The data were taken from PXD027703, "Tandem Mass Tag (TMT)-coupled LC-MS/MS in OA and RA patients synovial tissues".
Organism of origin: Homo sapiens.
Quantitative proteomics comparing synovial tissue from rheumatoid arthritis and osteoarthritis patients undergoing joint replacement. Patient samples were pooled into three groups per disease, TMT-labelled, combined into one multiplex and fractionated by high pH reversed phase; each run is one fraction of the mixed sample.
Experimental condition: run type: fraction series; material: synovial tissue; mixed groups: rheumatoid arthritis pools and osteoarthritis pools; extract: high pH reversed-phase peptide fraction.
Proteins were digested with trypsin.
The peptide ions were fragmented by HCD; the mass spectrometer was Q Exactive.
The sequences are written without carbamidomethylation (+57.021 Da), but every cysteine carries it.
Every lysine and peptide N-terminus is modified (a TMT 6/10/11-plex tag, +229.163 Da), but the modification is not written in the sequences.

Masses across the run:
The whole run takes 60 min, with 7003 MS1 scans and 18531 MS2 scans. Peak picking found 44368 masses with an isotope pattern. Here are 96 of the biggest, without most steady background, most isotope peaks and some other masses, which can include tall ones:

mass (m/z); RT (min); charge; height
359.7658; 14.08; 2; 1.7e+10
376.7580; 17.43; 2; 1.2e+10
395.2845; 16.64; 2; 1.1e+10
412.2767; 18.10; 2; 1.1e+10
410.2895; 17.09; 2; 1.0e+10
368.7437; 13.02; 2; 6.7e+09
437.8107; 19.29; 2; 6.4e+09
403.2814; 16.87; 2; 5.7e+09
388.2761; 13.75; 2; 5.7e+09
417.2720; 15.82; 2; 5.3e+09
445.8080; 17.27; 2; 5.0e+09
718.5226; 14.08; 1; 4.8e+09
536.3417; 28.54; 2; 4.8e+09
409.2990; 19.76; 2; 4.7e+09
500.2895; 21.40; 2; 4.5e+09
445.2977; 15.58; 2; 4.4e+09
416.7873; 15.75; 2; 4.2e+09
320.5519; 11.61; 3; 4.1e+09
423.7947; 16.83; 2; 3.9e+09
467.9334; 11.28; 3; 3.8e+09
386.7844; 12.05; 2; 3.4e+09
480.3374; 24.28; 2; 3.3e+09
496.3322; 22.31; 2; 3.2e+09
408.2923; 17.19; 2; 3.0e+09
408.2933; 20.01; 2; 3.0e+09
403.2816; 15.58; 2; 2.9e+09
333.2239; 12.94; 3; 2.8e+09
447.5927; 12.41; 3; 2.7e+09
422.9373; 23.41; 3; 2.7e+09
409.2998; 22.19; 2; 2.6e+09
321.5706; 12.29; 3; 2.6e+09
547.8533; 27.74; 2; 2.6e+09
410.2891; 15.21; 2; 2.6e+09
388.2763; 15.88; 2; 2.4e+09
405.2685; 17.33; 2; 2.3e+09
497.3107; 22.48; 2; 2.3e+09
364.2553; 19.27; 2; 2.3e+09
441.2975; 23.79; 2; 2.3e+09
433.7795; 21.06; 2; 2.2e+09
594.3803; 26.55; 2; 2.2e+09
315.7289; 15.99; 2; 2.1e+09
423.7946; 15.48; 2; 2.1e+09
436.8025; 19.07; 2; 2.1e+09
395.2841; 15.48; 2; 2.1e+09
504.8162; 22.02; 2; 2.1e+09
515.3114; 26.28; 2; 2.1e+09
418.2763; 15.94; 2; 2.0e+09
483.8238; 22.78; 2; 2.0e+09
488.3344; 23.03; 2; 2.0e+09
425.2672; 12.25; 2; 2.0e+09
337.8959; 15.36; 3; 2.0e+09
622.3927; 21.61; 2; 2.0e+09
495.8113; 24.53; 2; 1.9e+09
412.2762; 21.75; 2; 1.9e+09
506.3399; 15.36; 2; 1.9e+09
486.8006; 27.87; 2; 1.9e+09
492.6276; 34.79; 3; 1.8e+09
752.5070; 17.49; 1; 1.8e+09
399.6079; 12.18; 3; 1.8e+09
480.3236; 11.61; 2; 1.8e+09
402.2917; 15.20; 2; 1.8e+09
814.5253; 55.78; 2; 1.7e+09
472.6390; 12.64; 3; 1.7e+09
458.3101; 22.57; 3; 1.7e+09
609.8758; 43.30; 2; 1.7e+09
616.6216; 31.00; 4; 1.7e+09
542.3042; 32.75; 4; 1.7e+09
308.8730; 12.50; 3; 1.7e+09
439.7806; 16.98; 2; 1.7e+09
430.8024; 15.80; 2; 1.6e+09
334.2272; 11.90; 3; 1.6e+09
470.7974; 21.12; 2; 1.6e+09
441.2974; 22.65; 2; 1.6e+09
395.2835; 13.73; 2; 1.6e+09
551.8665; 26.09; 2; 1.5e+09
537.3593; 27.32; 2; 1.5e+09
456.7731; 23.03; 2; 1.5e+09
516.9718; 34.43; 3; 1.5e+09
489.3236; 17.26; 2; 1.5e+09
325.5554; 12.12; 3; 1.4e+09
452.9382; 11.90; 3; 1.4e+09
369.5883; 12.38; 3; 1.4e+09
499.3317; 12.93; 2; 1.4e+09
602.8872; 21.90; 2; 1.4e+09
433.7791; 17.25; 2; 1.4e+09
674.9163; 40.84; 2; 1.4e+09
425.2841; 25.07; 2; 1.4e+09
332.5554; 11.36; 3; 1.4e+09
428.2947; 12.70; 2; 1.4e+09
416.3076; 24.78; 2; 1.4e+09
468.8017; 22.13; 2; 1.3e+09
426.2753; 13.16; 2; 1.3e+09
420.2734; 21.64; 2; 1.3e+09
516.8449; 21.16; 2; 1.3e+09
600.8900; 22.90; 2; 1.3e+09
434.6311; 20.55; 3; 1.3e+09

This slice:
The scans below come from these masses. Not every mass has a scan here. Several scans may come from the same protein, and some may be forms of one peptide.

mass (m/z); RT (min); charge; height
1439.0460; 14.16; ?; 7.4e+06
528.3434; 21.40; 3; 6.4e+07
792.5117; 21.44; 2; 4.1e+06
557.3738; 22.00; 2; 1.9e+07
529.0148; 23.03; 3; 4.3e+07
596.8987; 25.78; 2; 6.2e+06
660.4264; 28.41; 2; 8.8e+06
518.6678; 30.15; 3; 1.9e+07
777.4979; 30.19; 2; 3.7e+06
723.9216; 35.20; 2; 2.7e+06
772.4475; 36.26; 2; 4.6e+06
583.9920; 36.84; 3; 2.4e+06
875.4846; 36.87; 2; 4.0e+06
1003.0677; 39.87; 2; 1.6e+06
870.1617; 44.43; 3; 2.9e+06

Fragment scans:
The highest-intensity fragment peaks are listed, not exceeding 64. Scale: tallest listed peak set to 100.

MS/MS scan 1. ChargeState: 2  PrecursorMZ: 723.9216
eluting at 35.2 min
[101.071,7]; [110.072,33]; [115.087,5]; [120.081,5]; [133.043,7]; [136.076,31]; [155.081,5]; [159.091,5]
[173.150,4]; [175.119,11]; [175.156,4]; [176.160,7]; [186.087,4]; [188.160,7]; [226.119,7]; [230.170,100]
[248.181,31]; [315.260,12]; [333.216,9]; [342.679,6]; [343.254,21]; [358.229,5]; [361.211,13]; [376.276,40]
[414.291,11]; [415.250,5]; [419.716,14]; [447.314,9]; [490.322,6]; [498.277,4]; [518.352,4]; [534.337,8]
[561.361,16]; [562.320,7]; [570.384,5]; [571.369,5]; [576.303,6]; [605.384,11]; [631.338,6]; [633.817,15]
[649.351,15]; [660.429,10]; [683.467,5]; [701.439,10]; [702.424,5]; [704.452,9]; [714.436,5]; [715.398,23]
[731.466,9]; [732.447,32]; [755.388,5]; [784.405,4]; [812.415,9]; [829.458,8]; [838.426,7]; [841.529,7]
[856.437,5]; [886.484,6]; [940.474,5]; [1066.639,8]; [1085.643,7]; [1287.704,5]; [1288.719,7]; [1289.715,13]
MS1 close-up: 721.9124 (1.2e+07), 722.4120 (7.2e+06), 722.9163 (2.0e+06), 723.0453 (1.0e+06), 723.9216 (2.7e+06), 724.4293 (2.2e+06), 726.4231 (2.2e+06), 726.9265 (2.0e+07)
Fragment assignments: 230.170 is whole tag, 376.276 is y1, 732.447 is y5, 715.398 is b4, 343.254 is b1, 315.260 is a1, 414.291 is b2, 829.458 is y6-H2O, 714.436 is y5-H2O, 159.091 is immonium W
Ranking:
- LAWDPTGTK | high
Protein: Titin (TTN, Q8WZ42)

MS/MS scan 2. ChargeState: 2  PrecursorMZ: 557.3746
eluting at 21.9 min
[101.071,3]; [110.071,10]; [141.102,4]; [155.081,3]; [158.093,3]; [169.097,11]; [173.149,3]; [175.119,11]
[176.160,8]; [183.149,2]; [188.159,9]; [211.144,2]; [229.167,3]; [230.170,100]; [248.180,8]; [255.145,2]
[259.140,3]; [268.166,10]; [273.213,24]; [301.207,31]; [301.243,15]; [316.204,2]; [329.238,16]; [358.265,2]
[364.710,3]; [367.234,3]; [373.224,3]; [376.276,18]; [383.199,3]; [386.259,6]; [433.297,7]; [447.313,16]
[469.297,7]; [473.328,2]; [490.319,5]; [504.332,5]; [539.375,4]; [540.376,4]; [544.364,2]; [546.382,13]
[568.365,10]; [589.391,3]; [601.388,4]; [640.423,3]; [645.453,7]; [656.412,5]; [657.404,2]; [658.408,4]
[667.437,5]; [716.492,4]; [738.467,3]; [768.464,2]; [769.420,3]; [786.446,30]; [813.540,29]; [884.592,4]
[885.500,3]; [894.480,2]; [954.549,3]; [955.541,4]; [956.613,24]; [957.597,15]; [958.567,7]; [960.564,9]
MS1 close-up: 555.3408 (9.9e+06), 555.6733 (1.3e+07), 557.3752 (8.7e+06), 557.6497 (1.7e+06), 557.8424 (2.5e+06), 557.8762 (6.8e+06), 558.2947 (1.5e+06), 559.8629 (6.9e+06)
Fragment assignments: 230.170 is whole tag, 301.207 is b1, 813.540 is y6, 273.213 is a1, 376.276 is y1, 447.313 is y2, 546.382 is y3, 568.365 is b4, 268.166 is int PAV, 469.297 is b3, 645.453 is y4, 667.437 is b5, 716.492 is y5, 738.467 is b6, 367.234 is int PAVV, 358.265 is y1-H2O
Ranking:
- APAVVAK | high
Protein: Titin (TTN, Q8WZ42)

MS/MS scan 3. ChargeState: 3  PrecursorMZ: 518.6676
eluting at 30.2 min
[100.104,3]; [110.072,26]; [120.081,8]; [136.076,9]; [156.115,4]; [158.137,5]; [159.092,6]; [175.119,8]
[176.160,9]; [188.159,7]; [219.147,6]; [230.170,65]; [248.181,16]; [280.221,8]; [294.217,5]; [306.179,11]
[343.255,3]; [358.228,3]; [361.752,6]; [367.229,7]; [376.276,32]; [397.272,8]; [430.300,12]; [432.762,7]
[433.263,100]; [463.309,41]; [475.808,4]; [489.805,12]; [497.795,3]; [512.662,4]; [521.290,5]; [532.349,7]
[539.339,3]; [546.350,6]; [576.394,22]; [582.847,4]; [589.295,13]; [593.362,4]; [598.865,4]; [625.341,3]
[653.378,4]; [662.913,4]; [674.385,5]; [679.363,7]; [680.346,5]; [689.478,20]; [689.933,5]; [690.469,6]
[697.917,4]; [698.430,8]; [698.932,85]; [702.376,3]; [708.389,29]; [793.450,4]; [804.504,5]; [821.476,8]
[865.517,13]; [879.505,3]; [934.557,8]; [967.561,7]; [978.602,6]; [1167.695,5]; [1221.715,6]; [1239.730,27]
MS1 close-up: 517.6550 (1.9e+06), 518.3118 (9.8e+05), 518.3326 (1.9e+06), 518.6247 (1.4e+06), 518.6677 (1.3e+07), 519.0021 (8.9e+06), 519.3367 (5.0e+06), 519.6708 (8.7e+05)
Fragment assignments: 433.263 is b3(2+), 230.170 is whole tag, 463.309 is y2, 376.276 is y1, 576.394 is y3, 689.478 is y4, 865.517 is b3, 489.805 is b4(2+), 136.076 is immonium Y, 967.561 is y6, 546.350 is b5(2+), 978.602 is b4, 804.504 is y5, 294.217 is b1(2+), 512.662 is p-H2O(3+)
Ranking:
- KYDIISK | high
Protein: Titin (TTN, Q8WZ42)

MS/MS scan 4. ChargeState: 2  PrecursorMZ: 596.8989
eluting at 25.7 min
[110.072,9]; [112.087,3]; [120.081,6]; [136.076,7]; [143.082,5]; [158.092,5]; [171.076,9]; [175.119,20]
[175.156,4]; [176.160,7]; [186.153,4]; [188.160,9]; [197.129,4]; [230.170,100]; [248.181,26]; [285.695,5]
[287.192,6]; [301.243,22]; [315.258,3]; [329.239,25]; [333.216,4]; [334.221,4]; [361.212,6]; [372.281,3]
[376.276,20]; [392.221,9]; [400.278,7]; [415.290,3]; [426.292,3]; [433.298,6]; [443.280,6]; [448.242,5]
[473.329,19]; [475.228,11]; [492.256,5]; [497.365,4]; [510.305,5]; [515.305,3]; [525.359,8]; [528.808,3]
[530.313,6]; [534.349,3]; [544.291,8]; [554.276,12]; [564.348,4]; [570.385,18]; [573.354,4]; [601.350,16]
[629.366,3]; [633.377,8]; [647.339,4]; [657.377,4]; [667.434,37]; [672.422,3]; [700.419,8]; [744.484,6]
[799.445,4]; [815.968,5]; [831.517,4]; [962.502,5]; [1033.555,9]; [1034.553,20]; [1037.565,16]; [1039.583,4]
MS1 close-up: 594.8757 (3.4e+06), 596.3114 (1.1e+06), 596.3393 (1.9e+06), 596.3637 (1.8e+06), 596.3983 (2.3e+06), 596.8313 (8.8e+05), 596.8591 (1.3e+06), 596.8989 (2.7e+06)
Fragment assignments: 230.170 is whole tag, 667.434 is y4, 329.239 is b1, 301.243 is a1, 376.276 is y1, 473.329 is y2, 570.385 is y3, 525.359 is b3, 334.221 is y4(2+), 497.365 is a3, 426.292 is b2
Ranking:
- VPVPPPK picked at isotope +1 | high
Protein: Titin (TTN, Q8WZ42)

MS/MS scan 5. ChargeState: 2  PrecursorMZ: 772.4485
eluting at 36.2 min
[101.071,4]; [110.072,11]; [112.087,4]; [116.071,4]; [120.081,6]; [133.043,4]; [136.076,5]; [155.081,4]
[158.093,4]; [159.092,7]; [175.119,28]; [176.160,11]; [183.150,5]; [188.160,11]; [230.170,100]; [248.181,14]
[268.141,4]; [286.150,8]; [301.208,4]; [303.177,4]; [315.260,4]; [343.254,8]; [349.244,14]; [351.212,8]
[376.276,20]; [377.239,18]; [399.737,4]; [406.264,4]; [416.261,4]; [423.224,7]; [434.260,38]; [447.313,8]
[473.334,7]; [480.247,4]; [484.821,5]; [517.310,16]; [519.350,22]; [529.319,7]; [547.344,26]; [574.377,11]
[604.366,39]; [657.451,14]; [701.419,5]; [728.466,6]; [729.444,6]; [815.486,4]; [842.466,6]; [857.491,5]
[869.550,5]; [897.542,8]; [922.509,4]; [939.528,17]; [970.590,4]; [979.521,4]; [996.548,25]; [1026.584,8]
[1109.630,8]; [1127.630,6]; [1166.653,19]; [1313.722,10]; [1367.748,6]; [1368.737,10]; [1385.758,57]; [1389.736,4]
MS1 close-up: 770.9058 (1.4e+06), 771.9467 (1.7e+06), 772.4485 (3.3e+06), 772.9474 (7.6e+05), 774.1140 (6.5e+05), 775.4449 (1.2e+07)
Fragment assignments: 230.170 is whole tag, 604.366 is b4, 434.260 is b2, 175.119 is y1, 547.344 is b3, 996.548 is y9, 519.350 is a3, 1166.653 is y11, 377.239 is b1, 939.528 is y8, 517.310 is y4, 349.244 is a1, 1026.584 is b8, 1109.630 is y10, 286.150 is y2-NH3, 897.542 is b7, 423.224 is int PPVE, 842.466 is y7, 1127.630 is b9, 120.081 is immonium F, 869.550 is a7, 701.419 is b5, 979.521 is y9-NH3, 303.177 is y2, 158.093 is y1-NH3, 101.071 is immonium Q, 155.081 is int GP, 416.261 is y3, 406.264 is a2, 112.087 is immonium R-NH3
Ranking:
- FGIGPPVETIQR picked at isotope +1 | high
Protein: Titin (TTN, Q8WZ42)

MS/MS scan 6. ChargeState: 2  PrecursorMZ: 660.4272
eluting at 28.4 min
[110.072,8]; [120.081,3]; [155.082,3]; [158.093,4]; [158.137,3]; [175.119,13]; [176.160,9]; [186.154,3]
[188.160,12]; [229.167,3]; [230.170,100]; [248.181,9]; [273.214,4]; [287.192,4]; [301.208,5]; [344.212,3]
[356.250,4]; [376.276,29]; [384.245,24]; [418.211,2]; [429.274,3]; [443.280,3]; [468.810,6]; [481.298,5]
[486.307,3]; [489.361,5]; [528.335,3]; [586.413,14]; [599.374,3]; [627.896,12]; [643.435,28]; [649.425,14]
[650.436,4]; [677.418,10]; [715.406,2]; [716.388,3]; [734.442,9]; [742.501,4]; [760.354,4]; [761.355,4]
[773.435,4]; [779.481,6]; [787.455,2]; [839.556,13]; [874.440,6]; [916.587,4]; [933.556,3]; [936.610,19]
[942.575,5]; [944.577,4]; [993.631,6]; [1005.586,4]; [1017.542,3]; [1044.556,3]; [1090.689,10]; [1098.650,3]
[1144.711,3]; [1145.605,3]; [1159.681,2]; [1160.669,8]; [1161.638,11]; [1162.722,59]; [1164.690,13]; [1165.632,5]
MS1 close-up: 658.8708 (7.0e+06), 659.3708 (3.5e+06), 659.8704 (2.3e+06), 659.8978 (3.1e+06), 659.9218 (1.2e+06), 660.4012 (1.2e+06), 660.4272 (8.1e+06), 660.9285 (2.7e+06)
Fragment assignments: 230.170 is whole tag, 376.276 is y1, 643.435 is y4, 384.245 is b2, 936.610 is y7, 649.425 is a5, 586.413 is y3, 839.556 is y6, 677.418 is b5, 734.442 is b6, 993.631 is y8, 468.810 is y7(2+), 489.361 is y2, 481.298 is b3, 356.250 is a2, 916.587 is a8, 944.577 is b8, 742.501 is y5
Ranking:
- PGPPVGPIK | high
Protein: Titin (TTN, Q8WZ42)

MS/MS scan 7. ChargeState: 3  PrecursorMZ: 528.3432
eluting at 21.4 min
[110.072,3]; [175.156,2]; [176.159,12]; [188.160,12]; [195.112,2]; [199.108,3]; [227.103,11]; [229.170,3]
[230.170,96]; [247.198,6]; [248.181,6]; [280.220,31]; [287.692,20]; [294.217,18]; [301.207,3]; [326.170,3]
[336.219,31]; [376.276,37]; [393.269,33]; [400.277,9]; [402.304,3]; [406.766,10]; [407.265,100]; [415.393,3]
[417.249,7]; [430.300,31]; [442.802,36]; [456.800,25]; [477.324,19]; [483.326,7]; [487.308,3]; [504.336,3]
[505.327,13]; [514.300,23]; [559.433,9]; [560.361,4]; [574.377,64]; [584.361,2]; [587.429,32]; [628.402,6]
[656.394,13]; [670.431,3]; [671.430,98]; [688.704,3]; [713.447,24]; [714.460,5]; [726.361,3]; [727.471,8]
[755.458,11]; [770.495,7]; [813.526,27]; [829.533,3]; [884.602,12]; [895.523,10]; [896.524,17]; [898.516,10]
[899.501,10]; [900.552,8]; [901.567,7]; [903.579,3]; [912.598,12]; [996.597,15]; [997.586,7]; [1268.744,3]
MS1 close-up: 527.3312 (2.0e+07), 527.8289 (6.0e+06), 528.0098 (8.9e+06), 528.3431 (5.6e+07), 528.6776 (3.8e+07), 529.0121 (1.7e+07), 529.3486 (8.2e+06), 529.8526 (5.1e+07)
Fragment assignments: 407.265 is b3(2+), 671.430 is y4, 230.170 is whole tag, 574.377 is y3, 376.276 is y1, 587.429 is b1, 336.219 is y4(2+), 813.526 is b3, 456.800 is b4(2+), 287.692 is y3(2+), 477.324 is y2, 294.217 is b1(2+), 996.597 is y7, 505.327 is b5(2+), 884.602 is a4, 912.598 is b4, 227.103 is int PE, 559.433 is a1, 770.495 is y5, 199.108 is int PT, 326.170 is int PEV, 195.112 is int PP
Ranking:
- KPEVPPTK | high
Protein: Titin (TTN, Q8WZ42)

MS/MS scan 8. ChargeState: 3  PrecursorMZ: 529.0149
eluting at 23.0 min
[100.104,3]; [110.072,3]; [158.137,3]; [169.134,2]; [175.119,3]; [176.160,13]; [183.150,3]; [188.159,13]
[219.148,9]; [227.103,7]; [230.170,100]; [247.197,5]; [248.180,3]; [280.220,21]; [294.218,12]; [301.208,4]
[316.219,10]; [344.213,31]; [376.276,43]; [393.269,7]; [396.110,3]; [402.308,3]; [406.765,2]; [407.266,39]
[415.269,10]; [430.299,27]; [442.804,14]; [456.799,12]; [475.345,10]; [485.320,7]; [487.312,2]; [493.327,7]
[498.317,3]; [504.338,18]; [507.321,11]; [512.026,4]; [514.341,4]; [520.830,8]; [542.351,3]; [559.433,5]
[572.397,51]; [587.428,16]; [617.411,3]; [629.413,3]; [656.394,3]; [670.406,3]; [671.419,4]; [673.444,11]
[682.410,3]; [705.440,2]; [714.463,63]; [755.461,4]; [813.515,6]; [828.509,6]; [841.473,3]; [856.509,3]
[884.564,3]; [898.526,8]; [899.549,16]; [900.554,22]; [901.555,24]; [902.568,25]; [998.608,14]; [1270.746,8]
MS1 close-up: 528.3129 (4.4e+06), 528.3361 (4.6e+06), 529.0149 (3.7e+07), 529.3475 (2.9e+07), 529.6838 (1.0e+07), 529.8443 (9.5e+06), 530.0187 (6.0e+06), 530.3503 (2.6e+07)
Fragment assignments: 230.170 is whole tag, 572.397 is y3, 376.276 is y1, 407.266 is b3(2+), 901.555 is y6, 587.428 is b1, 998.608 is y7, 456.799 is b4(2+), 294.218 is b1(2+), 673.444 is y4, 507.321 is b5(2+), 475.345 is y2, 813.515 is b3, 559.433 is a1, 498.317 is b5-H2O(2+)
Ranking:
- KPEVTPVK | high
Protein: Titin (TTN, Q8WZ42)

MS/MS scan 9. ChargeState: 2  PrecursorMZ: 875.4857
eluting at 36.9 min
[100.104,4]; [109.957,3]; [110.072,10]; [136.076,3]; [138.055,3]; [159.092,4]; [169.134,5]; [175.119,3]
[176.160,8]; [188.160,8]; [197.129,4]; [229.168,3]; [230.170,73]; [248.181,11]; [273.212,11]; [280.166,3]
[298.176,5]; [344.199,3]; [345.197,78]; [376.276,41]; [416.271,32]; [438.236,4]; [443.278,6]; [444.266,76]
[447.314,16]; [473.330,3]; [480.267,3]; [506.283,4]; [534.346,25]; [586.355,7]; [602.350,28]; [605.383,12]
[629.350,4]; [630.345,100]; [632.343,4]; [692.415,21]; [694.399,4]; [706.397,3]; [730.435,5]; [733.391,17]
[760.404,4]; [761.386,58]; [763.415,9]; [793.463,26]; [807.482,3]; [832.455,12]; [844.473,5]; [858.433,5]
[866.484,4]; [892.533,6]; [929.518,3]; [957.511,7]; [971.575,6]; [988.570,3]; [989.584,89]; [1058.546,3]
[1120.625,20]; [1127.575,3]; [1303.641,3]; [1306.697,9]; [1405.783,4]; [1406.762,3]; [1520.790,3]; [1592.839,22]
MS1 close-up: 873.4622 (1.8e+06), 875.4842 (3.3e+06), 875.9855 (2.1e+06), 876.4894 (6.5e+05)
Fragment assignments: 630.345 is b3, 989.584 is y8, 345.197 is b1, 444.266 is b2, 230.170 is whole tag, 761.386 is b4, 376.276 is y1, 416.271 is a2, 602.350 is a3, 793.463 is y6, 534.346 is y3, 692.415 is y5, 1120.625 is y9, 733.391 is a4, 447.314 is y2, 605.383 is y4, 1306.697 is y10, 957.511 is b6, 971.575 is y8-H2O, 892.533 is y7, 169.134 is int PV-CO, 858.433 is b5, 298.176 is int PVT, 1405.783 is y11, 197.129 is int PV, 159.092 is immonium W, 866.484 is p-H2O(2+), 1058.546 is b7, 1127.575 is b8-H2O, 280.166 is int PVT-H2O, 929.518 is a6
Ranking:
- DVWMPVTSASAK | high
Protein: Titin (TTN, Q8WZ42)

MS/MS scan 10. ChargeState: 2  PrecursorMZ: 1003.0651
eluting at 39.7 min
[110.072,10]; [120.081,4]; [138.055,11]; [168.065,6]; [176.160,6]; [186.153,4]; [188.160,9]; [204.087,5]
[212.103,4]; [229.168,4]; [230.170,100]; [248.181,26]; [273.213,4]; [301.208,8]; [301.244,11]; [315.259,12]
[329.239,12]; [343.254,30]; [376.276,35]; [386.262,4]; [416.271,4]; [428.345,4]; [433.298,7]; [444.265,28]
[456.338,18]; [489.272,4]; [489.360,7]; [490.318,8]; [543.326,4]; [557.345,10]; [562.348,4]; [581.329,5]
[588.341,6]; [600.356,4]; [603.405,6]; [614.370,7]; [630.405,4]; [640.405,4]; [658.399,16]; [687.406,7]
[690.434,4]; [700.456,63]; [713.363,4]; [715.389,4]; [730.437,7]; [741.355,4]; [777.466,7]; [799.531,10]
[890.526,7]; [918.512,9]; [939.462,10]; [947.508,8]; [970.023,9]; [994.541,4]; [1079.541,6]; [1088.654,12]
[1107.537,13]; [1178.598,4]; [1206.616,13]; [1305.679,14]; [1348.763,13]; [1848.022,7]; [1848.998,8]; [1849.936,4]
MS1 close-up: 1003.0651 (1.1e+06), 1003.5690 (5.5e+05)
Fragment assignments: 230.170 is whole tag, 700.456 is y4, 376.276 is y1, 343.254 is b1, 456.338 is b2, 1305.679 is b9, 1107.537 is b7, 1206.616 is b8, 315.259 is a1, 799.531 is y5, 947.508 is b6, 489.360 is y2, 603.405 is y3, 1079.541 is a7, 428.345 is a2
Ranking:
- LITTCECVVPNLK | high
Protein: Titin (TTN, Q8WZ42)

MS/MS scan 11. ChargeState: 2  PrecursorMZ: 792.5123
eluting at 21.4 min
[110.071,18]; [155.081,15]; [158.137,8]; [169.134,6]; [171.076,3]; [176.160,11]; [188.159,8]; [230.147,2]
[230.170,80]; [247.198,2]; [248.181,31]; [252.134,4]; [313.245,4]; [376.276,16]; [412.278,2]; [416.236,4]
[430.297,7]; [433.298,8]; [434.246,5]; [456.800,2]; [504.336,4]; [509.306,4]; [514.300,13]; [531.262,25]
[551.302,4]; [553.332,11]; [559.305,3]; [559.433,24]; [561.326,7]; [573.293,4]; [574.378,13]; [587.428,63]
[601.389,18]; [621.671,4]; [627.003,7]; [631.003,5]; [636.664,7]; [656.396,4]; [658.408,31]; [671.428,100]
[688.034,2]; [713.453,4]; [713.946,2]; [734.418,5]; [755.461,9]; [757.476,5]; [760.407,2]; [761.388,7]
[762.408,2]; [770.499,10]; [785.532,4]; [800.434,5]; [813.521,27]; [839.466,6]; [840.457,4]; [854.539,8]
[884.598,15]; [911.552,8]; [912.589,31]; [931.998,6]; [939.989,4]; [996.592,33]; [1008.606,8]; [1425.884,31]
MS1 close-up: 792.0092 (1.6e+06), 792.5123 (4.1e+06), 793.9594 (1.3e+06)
Fragment assignments: 671.428 is y4, 230.170 is whole tag, 587.428 is b1, 996.592 is y7, 912.589 is b4, 813.521 is b3, 559.433 is a1, 376.276 is y1, 884.598 is a4, 574.378 is y3, 770.499 is y5, 785.532 is a3, 456.800 is b4(2+)
Ranking:
- KPEVPPTK picked at isotope +1 | fairly high
Protein: Titin (TTN, Q8WZ42)

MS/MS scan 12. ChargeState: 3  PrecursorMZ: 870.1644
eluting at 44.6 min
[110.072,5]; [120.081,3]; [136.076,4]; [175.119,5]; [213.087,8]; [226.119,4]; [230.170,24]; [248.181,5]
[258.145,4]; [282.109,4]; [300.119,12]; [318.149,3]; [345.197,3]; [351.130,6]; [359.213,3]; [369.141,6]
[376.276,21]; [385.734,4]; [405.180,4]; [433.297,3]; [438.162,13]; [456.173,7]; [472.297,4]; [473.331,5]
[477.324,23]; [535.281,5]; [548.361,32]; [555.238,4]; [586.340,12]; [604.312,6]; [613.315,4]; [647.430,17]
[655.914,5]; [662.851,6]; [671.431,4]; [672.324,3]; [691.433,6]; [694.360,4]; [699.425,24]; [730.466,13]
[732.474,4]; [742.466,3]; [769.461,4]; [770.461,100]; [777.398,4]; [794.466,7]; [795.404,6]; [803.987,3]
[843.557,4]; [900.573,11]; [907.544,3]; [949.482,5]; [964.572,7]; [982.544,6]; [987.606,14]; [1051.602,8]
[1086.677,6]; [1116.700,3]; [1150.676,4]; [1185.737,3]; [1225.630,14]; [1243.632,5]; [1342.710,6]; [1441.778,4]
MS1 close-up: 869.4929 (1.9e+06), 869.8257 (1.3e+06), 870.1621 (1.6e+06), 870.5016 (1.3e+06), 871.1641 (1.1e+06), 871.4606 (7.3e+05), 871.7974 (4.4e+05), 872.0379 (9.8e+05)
Fragment assignments: 230.170 is whole tag, 795.404 is b5, 949.482 is b7, 175.119 is y1, 694.360 is b4, 136.076 is immonium Y, 777.398 is b5-H2O, 120.081 is immonium F, 1116.700 is y8, 345.197 is b1
Ranking:
- DTFTTPGPPYALAVVDVTKR picked at isotope +2 | medium
Protein: Titin (TTN, Q8WZ42), if the peptide is right

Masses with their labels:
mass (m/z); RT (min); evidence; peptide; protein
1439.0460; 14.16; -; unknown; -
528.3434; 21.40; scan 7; KPEVPPTK; TTN
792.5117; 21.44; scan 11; KPEVPPTK picked at isotope +1; TTN
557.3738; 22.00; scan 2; APAVVAK; TTN
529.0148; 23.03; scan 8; KPEVTPVK; TTN
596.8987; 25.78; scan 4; VPVPPPK picked at isotope +1; TTN
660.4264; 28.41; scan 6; PGPPVGPIK; TTN
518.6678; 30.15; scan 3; KYDIISK; TTN
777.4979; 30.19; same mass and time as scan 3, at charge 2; KYDIISK; TTN
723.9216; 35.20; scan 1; LAWDPTGTK; TTN
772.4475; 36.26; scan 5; FGIGPPVETIQR picked at isotope +1; TTN
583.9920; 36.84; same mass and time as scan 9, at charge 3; DVWMPVTSASAK; TTN
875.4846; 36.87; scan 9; DVWMPVTSASAK; TTN
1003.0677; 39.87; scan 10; LITTCECVVPNLK; TTN
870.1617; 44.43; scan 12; DTFTTPGPPYALAVVDVTKR picked at isotope +2 (uncertain); TTN, if the peptide is right

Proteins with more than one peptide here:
- Scans 1, 2, 3, 4, 5, 6, 7, 8, 9, 10 and 11: 10 peptides of Titin (TTN, Q8WZ42). These scans cover residues 11465-11479, 11528-11535, 11633-11639, 13345-13351, 16687-16699, 16918-16929, 16978-16986, 17144-17152 and 17884-17895 of its 34350 residues. Scan 12 may belong here too.